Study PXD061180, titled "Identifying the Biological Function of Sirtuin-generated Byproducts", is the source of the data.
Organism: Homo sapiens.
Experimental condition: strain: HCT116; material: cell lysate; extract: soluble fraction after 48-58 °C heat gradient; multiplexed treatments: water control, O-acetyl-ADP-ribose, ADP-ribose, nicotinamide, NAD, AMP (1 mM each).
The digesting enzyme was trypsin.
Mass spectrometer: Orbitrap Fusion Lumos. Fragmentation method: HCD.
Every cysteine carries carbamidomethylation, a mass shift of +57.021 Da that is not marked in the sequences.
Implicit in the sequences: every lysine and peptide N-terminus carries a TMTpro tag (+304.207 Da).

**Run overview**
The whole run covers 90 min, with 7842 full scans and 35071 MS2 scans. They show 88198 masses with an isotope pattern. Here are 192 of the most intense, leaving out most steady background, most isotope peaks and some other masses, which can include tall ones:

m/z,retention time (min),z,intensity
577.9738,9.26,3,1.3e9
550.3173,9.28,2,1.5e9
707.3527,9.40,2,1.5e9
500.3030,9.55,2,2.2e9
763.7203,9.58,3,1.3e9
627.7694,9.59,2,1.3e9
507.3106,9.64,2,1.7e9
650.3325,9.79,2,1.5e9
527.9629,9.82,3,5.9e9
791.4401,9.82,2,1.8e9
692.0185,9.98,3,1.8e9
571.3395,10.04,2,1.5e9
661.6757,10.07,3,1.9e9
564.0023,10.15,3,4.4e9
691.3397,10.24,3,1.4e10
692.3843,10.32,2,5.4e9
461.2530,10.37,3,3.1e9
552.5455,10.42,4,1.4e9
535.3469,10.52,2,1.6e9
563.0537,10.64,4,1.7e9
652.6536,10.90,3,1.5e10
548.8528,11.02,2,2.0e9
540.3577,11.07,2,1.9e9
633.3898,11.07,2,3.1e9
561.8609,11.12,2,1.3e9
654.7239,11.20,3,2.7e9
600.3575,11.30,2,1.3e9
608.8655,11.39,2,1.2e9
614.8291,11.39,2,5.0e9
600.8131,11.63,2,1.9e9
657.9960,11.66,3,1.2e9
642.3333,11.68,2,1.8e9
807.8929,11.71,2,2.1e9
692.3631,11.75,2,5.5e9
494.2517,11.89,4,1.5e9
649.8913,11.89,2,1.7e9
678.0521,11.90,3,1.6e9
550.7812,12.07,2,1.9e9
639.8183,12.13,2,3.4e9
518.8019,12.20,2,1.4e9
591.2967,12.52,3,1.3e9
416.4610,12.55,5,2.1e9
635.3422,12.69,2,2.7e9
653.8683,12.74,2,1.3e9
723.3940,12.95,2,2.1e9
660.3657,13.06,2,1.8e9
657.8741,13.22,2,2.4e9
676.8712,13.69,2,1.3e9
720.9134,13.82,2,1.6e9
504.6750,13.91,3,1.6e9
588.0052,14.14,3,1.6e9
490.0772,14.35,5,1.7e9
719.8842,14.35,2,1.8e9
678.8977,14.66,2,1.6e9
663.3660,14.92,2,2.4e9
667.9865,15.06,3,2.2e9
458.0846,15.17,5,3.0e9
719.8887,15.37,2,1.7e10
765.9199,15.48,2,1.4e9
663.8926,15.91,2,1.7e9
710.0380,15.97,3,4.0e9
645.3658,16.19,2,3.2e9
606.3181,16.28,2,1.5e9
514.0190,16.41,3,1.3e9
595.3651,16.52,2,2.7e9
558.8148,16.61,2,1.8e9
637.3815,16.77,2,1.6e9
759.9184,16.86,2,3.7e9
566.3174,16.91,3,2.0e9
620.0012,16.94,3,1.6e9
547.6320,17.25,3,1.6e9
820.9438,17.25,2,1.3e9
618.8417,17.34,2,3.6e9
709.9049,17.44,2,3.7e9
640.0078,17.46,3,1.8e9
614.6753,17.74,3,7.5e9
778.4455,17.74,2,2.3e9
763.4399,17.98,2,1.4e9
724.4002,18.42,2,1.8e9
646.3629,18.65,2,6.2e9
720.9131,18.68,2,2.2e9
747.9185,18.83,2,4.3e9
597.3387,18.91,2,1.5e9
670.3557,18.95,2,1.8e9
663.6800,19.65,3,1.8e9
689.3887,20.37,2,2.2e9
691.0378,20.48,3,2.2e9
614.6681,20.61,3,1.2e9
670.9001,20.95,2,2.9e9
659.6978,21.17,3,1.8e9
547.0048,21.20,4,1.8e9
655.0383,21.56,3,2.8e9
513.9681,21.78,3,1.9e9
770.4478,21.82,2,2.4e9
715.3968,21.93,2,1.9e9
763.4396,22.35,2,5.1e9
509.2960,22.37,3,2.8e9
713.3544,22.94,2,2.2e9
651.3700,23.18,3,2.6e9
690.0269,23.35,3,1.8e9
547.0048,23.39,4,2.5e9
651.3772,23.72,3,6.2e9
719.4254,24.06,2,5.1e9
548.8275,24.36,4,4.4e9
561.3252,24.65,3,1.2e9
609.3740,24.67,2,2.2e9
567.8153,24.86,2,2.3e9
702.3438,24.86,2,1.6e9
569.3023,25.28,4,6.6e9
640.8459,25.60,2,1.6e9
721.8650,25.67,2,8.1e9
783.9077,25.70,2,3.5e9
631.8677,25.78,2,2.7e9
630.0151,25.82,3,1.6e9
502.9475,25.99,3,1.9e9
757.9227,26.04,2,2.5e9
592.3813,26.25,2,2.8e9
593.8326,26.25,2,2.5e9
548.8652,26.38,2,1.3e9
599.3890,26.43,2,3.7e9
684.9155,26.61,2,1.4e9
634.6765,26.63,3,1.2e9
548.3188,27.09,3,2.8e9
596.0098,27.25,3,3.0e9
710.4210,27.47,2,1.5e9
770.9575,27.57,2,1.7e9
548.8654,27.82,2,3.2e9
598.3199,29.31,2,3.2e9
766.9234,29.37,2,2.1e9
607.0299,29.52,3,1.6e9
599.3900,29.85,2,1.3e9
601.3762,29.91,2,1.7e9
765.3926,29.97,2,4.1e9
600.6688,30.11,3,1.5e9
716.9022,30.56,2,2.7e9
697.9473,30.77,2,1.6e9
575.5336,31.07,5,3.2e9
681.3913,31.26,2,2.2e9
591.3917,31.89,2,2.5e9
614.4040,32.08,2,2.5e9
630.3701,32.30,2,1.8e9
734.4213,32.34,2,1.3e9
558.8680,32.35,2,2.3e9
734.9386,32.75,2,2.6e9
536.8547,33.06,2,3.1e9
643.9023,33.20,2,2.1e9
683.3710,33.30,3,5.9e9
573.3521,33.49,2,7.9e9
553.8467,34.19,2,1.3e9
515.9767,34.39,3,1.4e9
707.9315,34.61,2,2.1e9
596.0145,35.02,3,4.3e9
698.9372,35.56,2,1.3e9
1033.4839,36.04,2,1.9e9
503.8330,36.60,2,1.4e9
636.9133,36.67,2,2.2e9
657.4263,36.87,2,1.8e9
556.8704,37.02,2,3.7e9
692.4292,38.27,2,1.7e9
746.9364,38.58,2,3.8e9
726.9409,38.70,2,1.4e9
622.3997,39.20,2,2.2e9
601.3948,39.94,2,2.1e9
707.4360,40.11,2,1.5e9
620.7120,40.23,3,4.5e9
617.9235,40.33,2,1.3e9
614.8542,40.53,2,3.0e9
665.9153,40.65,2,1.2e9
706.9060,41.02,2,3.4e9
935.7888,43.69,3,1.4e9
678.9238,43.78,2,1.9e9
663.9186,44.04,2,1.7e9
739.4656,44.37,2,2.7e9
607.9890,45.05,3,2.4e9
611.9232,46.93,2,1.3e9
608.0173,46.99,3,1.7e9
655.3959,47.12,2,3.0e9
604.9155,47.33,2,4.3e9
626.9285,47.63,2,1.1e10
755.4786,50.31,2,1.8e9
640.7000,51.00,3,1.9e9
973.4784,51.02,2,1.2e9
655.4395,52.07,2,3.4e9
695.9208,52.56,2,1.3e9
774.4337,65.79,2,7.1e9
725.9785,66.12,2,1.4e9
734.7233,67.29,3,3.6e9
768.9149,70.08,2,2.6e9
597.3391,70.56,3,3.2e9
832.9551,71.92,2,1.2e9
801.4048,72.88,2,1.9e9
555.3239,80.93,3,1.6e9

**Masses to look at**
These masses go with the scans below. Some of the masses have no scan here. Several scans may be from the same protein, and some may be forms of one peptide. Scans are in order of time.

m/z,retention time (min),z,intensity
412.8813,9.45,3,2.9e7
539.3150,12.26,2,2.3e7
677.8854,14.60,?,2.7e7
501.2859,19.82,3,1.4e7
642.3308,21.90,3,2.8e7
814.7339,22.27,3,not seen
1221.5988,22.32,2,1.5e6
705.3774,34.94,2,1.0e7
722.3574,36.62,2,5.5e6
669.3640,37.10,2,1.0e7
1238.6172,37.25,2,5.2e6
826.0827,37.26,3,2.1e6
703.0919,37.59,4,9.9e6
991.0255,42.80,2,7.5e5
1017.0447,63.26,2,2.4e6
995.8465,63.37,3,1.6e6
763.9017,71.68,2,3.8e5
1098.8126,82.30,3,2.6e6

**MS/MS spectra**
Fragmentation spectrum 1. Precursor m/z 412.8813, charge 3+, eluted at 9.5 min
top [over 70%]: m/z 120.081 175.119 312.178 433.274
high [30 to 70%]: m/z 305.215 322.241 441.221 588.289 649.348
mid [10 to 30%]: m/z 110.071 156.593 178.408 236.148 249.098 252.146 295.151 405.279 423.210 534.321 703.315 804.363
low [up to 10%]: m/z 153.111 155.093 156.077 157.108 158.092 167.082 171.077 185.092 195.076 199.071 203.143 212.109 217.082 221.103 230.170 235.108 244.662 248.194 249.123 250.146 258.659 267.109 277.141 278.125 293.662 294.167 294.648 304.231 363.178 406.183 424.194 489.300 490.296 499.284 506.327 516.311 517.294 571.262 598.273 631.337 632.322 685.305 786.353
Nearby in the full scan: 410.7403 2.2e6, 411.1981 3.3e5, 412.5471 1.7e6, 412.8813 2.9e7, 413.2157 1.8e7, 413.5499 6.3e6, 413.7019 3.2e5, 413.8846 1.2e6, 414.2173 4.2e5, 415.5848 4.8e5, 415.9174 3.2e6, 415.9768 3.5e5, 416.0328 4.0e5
Labelled peaks:
110.071  imm(H)
120.081  imm(F)
156.593  y2++
157.108  y1-H2O
158.092  y1-NH3
175.119  y1
199.071  int. TD-H2O
212.109  y3-H2O++
217.082  int. TD
235.108  y5+++
249.098  int. EH-H2O
267.109  int. EH
294.167  y2-H2O
294.648  y4++
295.151  y2-NH3
305.215  intact tag
312.178  y2
405.279  a1
423.210  y3-H2O
424.194  y3-NH3
433.274  b1
441.221  y3
506.327  a2
516.311  b2-H2O
517.294  b2-NH3
534.321  b2
571.262  y4-NH3
588.289  y4
631.337  b3-H2O
632.322  b3-NH3
649.348  b3
685.305  y5-H2O
703.315  y5
786.353  y6-H2O
804.363  y6
Leading candidate: QTDFEHR
Probability: 99%
Runners-up: none found
From: ATP-dependent 6-phosphofructokinase, muscle type (PFKM, P08237) (or a close relative)

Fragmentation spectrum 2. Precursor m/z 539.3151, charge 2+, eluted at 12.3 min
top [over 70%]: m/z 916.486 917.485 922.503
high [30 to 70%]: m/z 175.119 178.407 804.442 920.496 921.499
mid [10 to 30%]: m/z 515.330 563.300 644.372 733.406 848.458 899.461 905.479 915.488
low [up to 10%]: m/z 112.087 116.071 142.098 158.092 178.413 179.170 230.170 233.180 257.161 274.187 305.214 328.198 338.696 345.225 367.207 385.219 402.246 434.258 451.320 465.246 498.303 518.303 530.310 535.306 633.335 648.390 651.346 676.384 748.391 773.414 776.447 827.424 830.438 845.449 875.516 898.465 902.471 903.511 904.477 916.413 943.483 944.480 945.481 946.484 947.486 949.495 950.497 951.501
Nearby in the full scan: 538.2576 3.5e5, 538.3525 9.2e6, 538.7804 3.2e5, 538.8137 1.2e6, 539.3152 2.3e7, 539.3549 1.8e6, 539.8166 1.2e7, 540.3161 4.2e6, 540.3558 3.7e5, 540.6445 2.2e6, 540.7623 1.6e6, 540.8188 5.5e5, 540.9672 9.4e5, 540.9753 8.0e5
Labelled peaks:
112.087  imm(R-NH3)
158.092  y1-NH3
175.119  y1
257.161  y2-NH3
274.187  y2
305.214  intact tag
328.198  y3-NH3
345.225  y3
385.219  y4-NH3
402.246  y4
434.258  b1
498.303  y5-NH3
515.330  y5
530.310  p-H2O++
535.306  a2
563.300  b2
644.372  y6
648.390  a3
676.384  b3
733.406  b4
776.447  a5
804.442  b5
875.516  a6
903.511  b6
Leading candidate: EELGAVR
Probability: 99%
Runners-up: none found
From: GRIP1-associated protein 1 (GRIPAP1, Q4V328)

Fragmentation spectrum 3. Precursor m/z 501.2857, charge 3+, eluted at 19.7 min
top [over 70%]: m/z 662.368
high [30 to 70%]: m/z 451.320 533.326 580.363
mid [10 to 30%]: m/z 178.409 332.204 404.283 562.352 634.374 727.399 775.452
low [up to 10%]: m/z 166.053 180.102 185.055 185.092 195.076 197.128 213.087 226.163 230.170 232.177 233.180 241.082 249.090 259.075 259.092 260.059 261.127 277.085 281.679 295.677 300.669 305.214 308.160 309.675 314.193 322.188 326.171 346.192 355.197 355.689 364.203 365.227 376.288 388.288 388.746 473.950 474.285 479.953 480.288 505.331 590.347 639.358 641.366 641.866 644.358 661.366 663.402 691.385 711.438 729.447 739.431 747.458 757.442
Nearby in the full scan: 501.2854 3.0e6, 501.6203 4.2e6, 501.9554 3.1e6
Labelled peaks:
226.163  y1++
241.082  int. EE-H2O
249.090  int. M[Oxidation]E-CO
259.075  int. M[Oxidation]E-H2O
259.092  int. EE
261.127  int. IM[Oxidation]
277.085  int. M[Oxidation]E
281.679  y2-H2O++
305.214  intact tag
332.204  y3-CH4SO++
355.197  y3-H2O++
355.689  y3-NH3++
364.203  y3++
376.288  a1
404.283  b1
451.320  y1
479.953  p-CH4SO+++
480.288  p-CH4SO+++ iso1
505.331  a2
533.326  b2
562.352  y2-H2O
580.363  y2
634.374  a3
644.358  b3-H2O
662.368  b3
663.402  y3-CH4SO
727.399  y3
747.458  a4
757.442  b4-H2O
775.452  b4
Leading candidate: VEEIM[Oxidation]EK
Probability: 99%
Runners-up: none found
From: Protein phosphatase 1B (PPM1B, O75688)

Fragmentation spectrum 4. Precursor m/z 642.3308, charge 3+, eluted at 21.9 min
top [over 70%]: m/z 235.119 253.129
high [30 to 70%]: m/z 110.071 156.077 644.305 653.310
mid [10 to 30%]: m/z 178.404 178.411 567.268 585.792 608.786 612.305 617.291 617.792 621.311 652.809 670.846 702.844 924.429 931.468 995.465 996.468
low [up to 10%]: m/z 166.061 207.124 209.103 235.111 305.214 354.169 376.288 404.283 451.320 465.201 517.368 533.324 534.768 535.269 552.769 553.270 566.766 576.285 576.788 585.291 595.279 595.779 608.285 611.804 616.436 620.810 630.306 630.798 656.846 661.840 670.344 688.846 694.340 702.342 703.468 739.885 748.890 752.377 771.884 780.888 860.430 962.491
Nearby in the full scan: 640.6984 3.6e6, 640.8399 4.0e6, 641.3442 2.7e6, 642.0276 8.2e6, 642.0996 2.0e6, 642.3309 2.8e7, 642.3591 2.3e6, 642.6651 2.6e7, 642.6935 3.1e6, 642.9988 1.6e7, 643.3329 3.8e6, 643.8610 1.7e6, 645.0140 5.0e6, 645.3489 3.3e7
Labelled peaks:
110.071  imm(H)
156.077  y1
235.119  y2-H2O
253.129  y2
305.214  intact tag
376.288  a1
404.283  b1
533.324  b2
566.766  b7++
608.285  b8-H2O++
617.291  b8++
652.809  b9++
702.342  b10++
860.430  b5-CH4SO
924.429  b5
931.468  b6-CH4SO
995.465  b6
996.468  b6 iso1
Leading candidate: VEM[Oxidation]EDAHTAVVGIPH
Probability: 99%
Runners-up: none found
From: Protein phosphatase 1B (PPM1B, O75688)

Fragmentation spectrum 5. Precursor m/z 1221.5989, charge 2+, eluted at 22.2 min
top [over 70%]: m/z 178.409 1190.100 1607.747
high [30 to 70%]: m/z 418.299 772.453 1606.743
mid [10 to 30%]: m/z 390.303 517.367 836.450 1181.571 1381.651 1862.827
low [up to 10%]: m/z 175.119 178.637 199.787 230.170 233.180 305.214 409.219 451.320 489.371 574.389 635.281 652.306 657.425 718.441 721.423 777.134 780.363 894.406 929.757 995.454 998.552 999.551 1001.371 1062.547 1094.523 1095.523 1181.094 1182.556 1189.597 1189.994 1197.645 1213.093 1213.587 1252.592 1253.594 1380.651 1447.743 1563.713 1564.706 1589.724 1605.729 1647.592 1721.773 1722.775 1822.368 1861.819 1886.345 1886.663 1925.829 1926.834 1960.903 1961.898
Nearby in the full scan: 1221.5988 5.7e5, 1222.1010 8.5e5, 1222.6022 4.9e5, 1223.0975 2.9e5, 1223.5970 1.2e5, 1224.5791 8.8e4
Labelled peaks:
175.119  y1
305.214  intact tag
390.303  a1
409.219  y3
418.299  b1
489.371  a2
517.367  b2
574.389  b3
635.281  y5-NH3
652.306  y5
657.425  b4-CH4SO
721.423  b4
772.453  b5-CH4SO
780.363  y6
836.450  b5
894.406  y7
995.454  y8
998.552  b7-CH4SO
999.551  b7-CH4SO iso1
1062.547  b7
1094.523  y9
1095.523  y9 iso1
1189.597  p-CH4SO++
1197.645  b9-CH4SO
1213.093  p-NH3++
1213.587  p-NH3++ iso1
1252.592  y11
1253.594  y11 iso1
1380.651  y12
1381.651  y12 iso1
1447.743  b11
1589.724  y14-NH3
1606.743  y14
1607.747  y14 iso1
1721.773  y15
1722.775  y15 iso1
1861.819  y17-CH4SO
1925.829  y17
1926.834  y17 iso1
1960.903  y18-CH4SO
Leading candidate: LVGM[Oxidation]DPEQASVTNQNEYAR
Probability: 99%
Runners-up: none found
From: Palmitoyltransferase ZDHHC20 (ZDHHC20, Q5W0Z9)

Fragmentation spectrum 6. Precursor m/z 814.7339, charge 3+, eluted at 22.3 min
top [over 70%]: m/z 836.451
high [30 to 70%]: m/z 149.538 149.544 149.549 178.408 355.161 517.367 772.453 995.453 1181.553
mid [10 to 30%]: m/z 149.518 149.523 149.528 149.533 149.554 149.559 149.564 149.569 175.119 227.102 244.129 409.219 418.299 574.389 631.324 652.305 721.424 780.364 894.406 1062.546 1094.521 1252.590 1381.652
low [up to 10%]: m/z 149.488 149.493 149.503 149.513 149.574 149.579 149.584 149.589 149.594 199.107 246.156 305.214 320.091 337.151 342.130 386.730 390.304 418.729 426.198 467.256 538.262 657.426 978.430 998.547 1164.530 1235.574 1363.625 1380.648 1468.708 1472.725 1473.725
Same neutral mass as scan 5, at another charge and at about the same time. Shared peaks include scan 5's y3, y5, y6, y7, y8, y9, y11 and y12.
Labelled peaks:
175.119  y1
199.107  int. PE-CO
227.102  int. PE
246.156  y2
305.214  intact tag
320.091  int. GM[Oxidation]D
337.151  int. PEQ-H2O
342.130  int. DPE
355.161  int. PEQ
390.304  a1
409.219  y3
418.299  b1
426.198  int. PEQA
517.367  b2
538.262  y4
574.389  b3
652.305  y5
657.426  b4-CH4SO
721.424  b4
772.453  b5-CH4SO
780.364  y6
836.451  b5
894.406  y7
978.430  y8-NH3
995.453  y8
998.547  b7-CH4SO
1062.546  b7
1094.521  y9
1164.530  y10-NH3
1181.553  y10
1235.574  y11-NH3
1252.590  y11
1363.625  y12-NH3
1380.648  y12
1381.652  y12 iso1
Leading candidate: LVGM[Oxidation]DPEQASVTNQNEYAR
Probability: 99%
Runners-up: none found
From: Palmitoyltransferase ZDHHC20 (ZDHHC20, Q5W0Z9)

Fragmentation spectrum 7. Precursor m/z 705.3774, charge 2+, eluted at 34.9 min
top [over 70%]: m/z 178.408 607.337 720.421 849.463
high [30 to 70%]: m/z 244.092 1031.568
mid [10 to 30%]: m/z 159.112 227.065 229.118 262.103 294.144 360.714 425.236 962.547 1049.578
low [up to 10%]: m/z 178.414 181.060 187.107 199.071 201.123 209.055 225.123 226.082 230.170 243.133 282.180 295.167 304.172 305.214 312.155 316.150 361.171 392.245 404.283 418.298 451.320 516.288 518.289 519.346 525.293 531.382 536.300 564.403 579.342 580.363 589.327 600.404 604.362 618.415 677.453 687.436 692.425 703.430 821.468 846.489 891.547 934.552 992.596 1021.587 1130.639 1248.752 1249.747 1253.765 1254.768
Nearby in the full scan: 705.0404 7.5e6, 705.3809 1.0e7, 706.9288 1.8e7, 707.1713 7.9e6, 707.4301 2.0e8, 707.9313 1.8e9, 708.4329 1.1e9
Labelled peaks:
159.112  int. SV-CO
187.107  int. SV
201.123  int. LS
225.123  int. LE-H2O
229.118  int. VE
243.133  int. LE
244.092  y2-H2O
262.103  y2
305.214  intact tag
316.150  int. SVE
361.171  y3
392.245  b1
518.289  b3-H2O
536.300  b3
579.342  a4
589.327  b4-H2O
607.337  b4
692.425  a5
720.421  b5
821.468  a6
849.463  b6
934.552  a7
962.547  b7
1021.587  a8
1031.568  b8-H2O
1049.578  b8
1130.639  b9-H2O
Leading candidate: SGSALELSVEN
Probability: 99%
Runners-up: none found
From: Protein phosphatase 1B (PPM1B, O75688)

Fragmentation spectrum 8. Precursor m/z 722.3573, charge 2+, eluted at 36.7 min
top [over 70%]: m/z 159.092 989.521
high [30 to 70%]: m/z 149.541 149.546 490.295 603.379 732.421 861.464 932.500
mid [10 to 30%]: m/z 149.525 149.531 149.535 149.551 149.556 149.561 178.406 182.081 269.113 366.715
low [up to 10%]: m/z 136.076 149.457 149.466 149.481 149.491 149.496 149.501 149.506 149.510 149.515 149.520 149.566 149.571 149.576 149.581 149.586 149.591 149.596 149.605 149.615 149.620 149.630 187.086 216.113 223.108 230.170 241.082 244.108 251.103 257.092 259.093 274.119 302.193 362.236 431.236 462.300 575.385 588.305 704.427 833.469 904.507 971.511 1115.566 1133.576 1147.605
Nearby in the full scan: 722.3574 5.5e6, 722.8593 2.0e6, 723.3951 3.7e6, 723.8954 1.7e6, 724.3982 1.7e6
Labelled peaks:
136.076  imm(Y)
159.092  imm(W)
182.081  y1
216.113  int. GW-CO
241.082  int. EE-H2O
244.108  int. GW
251.103  y2-H2O
259.093  int. EE
269.113  y2
274.119  int. WS
362.236  b1
462.300  a2
490.295  b2
575.385  a3
603.379  b3
704.427  a4
732.421  b4
833.469  a5
861.464  b5
904.507  a6
932.500  b6
971.511  b7-H2O
989.521  b7
Leading candidate: GQIEEAGWSY
Probability: 99%
Runners-up: none found
From: ATP-dependent 6-phosphofructokinase, muscle type (PFKM, P08237)

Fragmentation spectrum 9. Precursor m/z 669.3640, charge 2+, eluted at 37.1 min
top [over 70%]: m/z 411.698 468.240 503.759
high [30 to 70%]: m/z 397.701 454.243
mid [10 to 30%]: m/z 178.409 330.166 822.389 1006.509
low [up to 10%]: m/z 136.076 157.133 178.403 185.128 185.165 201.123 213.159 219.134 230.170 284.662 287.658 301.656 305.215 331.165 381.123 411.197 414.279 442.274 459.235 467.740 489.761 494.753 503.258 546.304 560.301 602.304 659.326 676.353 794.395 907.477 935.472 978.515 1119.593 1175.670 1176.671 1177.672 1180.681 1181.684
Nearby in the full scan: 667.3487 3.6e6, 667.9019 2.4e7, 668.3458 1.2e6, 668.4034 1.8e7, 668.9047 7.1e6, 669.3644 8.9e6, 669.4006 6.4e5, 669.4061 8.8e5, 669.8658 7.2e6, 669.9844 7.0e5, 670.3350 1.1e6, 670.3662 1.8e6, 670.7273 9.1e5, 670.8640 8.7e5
Labelled peaks:
136.076  imm(Y)
157.133  int. LA-CO
185.128  int. LA
185.165  int. LV-CO
201.123  y2-H2O
213.159  int. LV
219.134  y2
305.215  intact tag
381.123  int. CGY
411.698  b4++
414.279  a1
442.274  b1
459.235  b5-H2O++
468.240  b5++
494.753  b6-H2O++
503.759  b6++
560.301  b7++
602.304  b2
659.326  b3
794.395  a4
822.389  b4
907.477  a5
935.472  b5
978.515  a6
1006.509  b6
1119.593  b7
Leading candidate: HCGYLALVT
Probability: 99%
Runners-up: none found
From: ATP-dependent 6-phosphofructokinase, muscle type (PFKM, P08237)

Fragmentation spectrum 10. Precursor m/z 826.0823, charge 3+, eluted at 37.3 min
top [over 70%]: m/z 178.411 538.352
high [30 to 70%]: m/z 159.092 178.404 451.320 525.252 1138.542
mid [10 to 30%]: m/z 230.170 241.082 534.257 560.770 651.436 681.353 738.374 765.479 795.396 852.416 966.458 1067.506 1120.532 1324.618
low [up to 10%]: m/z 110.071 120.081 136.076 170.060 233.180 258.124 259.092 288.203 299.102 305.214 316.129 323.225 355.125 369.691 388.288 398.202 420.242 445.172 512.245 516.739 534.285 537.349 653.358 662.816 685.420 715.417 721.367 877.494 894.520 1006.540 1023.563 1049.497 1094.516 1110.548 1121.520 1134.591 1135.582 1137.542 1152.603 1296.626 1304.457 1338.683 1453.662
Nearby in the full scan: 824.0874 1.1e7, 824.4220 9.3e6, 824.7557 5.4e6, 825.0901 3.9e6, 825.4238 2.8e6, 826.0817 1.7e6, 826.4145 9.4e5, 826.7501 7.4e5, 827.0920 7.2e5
Labelled peaks:
120.081  imm(F)
159.092  imm(W)
241.082  int. EE-H2O
258.124  int. AW
259.092  int. EE
305.214  intact tag
316.129  int. WE
420.242  b1
445.172  int. WEE
451.320  y1
534.285  b2
538.352  y2
651.436  y3
653.358  a3
681.353  b3
738.374  b4
765.479  y4
795.396  b5
852.416  b6
877.494  y5-NH3
894.520  y5
966.458  b7
1006.540  y6-NH3
1023.563  y6
1049.497  b8-H2O
1067.506  b8
1110.548  a9
1120.532  b9-H2O
1121.520  b9-NH3
1134.591  y7-H2O
1135.582  y7-NH3
1138.542  b9
1152.603  y7
1296.626  a10
1324.618  b10
1338.683  y8
1453.662  b11
Leading candidate: DNFGGGNTAWEEENLSK
Probability: 99%
Runners-up: none found
From: Protein disulfide isomerase CRELD1 (CRELD1, Q96HD1)

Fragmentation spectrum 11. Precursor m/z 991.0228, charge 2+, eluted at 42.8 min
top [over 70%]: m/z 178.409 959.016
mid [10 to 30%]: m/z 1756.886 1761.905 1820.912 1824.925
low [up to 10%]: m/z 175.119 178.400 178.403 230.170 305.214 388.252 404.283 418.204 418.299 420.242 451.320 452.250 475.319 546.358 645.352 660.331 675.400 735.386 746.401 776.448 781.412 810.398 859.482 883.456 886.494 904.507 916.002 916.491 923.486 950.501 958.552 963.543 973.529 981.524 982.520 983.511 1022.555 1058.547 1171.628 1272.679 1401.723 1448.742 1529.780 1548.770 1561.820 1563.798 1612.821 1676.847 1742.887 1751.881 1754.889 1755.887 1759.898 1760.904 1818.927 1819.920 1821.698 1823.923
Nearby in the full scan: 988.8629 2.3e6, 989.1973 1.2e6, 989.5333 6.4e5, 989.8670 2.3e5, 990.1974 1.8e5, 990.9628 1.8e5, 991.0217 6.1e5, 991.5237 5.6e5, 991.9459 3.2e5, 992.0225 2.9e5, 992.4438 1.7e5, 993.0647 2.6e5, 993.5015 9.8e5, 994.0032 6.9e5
Labelled peaks:
175.119  y1
305.214  intact tag
418.204  y3
452.250  b1
645.352  b3-CH4SO
660.331  y5
746.401  b4-CH4SO
810.398  b4
859.482  b5-CH4SO
923.486  b5
958.552  b6-CH4SO
959.016  p-CH4SO++
1022.555  b6
1058.547  y9
1171.628  y10
1272.679  y11
1401.723  y12
1529.780  y13
Leading candidate: M[Oxidation]QETLVGLELENER
Probability: 90%
Runners-up: none found
From: Mitotic spindle assembly checkpoint protein MAD1 (MAD1L1, Q9Y6D9)

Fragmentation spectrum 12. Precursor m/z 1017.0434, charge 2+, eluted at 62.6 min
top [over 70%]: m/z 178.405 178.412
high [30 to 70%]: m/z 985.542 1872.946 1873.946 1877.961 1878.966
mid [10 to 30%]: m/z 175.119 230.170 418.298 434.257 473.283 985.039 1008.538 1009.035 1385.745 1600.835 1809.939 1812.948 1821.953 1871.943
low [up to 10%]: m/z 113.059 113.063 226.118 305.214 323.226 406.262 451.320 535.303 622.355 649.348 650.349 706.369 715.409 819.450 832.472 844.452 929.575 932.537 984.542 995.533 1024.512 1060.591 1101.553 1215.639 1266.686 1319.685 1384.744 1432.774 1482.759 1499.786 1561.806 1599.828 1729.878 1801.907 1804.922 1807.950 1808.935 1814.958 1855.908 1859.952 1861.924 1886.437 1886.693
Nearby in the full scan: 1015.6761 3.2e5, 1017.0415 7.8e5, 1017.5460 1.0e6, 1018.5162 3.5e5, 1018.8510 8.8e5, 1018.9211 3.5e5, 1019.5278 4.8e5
Labelled peaks:
175.119  y1
305.214  intact tag
406.262  a1
434.257  b1
473.283  y4
535.303  b2
649.348  b3
706.369  b4
715.409  y6
819.450  b5
844.452  y7
932.537  b6
1008.538  p-NH3++
1009.035  p-NH3++ iso1
1060.591  b7
1101.553  y9
1384.744  y12
1599.828  y14
Leading candidate: ETNGLLQEELEGLQR
Probability: 99%
Runners-up: none found
From: Mitotic spindle assembly checkpoint protein MAD1 (MAD1L1, Q9Y6D9)

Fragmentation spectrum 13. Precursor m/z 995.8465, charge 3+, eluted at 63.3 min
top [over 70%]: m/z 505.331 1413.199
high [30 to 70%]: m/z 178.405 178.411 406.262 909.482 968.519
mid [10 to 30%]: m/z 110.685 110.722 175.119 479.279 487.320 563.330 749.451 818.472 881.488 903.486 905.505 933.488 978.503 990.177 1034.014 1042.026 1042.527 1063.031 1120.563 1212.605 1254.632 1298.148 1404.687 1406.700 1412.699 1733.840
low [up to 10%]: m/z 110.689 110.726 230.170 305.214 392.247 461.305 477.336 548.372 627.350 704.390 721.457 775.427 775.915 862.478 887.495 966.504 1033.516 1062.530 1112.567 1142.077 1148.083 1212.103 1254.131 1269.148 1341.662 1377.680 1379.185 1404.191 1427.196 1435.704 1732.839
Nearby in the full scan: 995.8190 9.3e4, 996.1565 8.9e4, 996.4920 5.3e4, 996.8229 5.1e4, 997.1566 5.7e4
Labelled peaks:
175.119  y1
305.214  intact tag
392.247  b1
479.279  b2
563.330  y4
627.350  b9++
704.390  b4
775.427  b5
775.915  b12++
862.478  y7
903.486  b6
933.488  b15++
990.177  p-NH3+++
1033.516  y18-NH3++
1034.014  y18-NH3++ iso1
1042.026  y18++
1042.527  y18++ iso1
1062.530  b17++
1063.031  b17++ iso1
1120.563  y9
1212.103  b20++
1254.131  y22++
1435.704  y12
1732.839  y15
1733.840  y15 iso1
Leading candidate: SSPQAQPPRPAELSDEEVAELFQR
Probability: 90%
Runners-up: none found
From: GRIP1-associated protein 1 (GRIPAP1, Q4V328)

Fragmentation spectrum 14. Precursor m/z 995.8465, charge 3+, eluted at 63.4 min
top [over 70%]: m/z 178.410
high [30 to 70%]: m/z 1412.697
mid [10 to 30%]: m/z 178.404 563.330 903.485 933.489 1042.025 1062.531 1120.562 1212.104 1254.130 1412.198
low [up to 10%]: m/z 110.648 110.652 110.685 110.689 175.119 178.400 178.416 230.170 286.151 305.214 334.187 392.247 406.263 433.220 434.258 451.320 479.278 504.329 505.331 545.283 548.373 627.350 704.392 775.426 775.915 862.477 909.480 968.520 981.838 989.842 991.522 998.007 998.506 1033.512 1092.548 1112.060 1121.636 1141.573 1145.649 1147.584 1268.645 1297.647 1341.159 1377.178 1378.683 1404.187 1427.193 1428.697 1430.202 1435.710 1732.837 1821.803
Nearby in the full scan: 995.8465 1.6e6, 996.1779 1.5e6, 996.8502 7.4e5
Same precursor as scan 13 and at about the same time. Shared peaks include that scan's y1, y4, y7, y9, y12, y15, y18++ and y22++.
Labelled peaks:
175.119  y1
286.151  y2-NH3
305.214  intact tag
392.247  b1
433.220  y3-NH3
479.278  b2
563.330  y4
627.350  b9++
704.392  b4
775.426  b5
775.915  b12++
862.477  y7
903.485  b6
933.489  b15++
989.842  p-H2O+++
991.522  y8
998.007  b16++
998.506  b16++ iso1
1033.512  y18-NH3++
1042.025  y18++
1062.531  b17++
1112.060  b18++
1120.562  y9
1141.573  y20++
1147.584  b19++
1212.104  b20++
1254.130  y22++
1268.645  b21++
1297.647  y23++
1435.710  y12
1732.837  y15
Leading candidate: SSPQAQPPRPAELSDEEVAELFQR
Probability: 99%
Runners-up: none found
From: GRIP1-associated protein 1 (GRIPAP1, Q4V328)

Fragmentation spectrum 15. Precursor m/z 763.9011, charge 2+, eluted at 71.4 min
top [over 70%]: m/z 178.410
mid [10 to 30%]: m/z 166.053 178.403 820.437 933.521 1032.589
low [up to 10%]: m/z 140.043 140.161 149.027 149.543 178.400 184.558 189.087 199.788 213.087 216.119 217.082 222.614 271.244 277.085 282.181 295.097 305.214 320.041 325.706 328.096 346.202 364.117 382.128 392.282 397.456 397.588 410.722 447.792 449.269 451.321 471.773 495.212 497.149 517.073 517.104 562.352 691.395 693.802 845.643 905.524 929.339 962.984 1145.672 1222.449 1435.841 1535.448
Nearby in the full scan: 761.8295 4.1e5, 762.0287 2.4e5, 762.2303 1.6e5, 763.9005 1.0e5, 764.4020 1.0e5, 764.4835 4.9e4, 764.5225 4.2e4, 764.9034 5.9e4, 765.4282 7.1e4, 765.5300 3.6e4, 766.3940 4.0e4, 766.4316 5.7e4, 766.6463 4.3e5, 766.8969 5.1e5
Labelled peaks:
166.053  y1
277.085  y2-H2O
295.097  y2
305.214  intact tag
364.117  y3-H2O
382.128  y3
449.269  b2
495.212  y4
562.352  b3
691.395  b4
820.437  b5
905.524  a6
933.521  b6
1032.589  b7
1145.672  b8
Leading candidate: SGLEELVLSEM[Oxidation]
Probability: 99%
Runners-up: none found
From: GRIP1-associated protein 1 (GRIPAP1, Q4V328)

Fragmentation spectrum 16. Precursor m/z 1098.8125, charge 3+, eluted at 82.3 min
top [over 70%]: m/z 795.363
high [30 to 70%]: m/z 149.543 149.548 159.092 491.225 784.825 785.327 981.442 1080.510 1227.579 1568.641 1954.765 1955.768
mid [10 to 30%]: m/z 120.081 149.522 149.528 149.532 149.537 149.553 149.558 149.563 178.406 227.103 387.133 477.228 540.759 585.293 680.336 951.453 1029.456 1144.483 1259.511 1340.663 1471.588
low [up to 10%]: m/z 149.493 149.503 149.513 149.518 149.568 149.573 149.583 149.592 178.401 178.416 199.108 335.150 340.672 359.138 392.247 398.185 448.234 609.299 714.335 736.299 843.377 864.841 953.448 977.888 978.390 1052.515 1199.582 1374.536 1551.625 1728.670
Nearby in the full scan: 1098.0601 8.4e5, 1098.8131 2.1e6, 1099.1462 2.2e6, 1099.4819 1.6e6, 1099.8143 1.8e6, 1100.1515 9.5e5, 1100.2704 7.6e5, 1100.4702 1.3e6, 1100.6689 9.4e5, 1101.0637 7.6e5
Labelled peaks:
120.081  imm(F)
159.092  imm(W)
199.108  int. PE-CO
227.103  int. PE
335.150  y2
387.133  int. PEC
392.247  b1
448.234  y3
585.293  y4
609.299  b3
680.336  b4
714.335  y5
736.299  y11++
784.825  y12++
785.327  y12++ iso1
795.363  b5
843.377  y6
864.841  y13++
953.448  a6
977.888  y15++
978.390  y15++ iso1
981.442  b6
1029.456  y7
1052.515  a7
1080.510  b7
1144.483  y8
1199.582  a8
1227.579  b8
1259.511  y9
1340.663  b9
1374.536  y10
1471.588  y11
1551.625  y12-NH3
1568.641  y12
1728.670  y13
1954.765  y15
1955.768  y15 iso1
Leading candidate: SCGADWVFIPECPPDDDWEEHLCR
Probability: 99%
Runners-up: none found
From: ATP-dependent 6-phosphofructokinase, muscle type (PFKM, P08237)

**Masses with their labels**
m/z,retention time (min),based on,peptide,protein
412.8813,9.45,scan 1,QTDFEHR,PFKM (or a close relative)
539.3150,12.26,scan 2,EELGAVR,GRIPAP1
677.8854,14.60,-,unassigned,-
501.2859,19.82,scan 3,VEEIM[Oxidation]EK,PPM1B
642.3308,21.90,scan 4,VEM[Oxidation]EDAHTAVVGIPH,PPM1B
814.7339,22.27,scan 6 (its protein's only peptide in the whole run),LVGM[Oxidation]DPEQASVTNQNEYAR,ZDHHC20 (rests on one peptide)
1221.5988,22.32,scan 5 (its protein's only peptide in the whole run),LVGM[Oxidation]DPEQASVTNQNEYAR,ZDHHC20 (rests on one peptide)
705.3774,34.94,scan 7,SGSALELSVEN,PPM1B
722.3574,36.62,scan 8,GQIEEAGWSY,PFKM
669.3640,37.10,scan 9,HCGYLALVT,PFKM
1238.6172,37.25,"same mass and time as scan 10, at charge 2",DNFGGGNTAWEEENLSK,CRELD1
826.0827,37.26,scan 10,DNFGGGNTAWEEENLSK,CRELD1
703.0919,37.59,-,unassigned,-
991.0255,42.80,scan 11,M[Oxidation]QETLVGLELENER,MAD1L1
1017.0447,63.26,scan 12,ETNGLLQEELEGLQR,MAD1L1
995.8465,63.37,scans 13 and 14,SSPQAQPPRPAELSDEEVAELFQR,GRIPAP1
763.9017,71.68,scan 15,SGLEELVLSEM[Oxidation],GRIPAP1
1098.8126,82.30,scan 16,SCGADWVFIPECPPDDDWEEHLCR,PFKM

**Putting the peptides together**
- Scans 1, 8, 9 and 16: 4 peptides of ATP-dependent 6-phosphofructokinase, muscle type (PFKM, P08237). These scans cover residues 211-219, 222-245, 446-455 and 729-735 of its 780 residues. 1 of the peptides could also come from a close relative.
- Scans 2, 13, 14 and 15: 3 peptides of GRIP1-associated protein 1 (GRIPAP1, Q4V328). These scans cover residues 449-455, 643-653 and 691-714 of its 841 residues.
- Scans 3, 4 and 7: 3 peptides of Protein phosphatase 1B (PPM1B, O75688). These scans cover residues 34-48, 91-101 and 320-326 of its 479 residues.
- Scans 11 and 12: 2 peptides of Mitotic spindle assembly checkpoint protein MAD1 (MAD1L1, Q9Y6D9). These scans cover residues 274-288 and 296-309 of its 718 residues.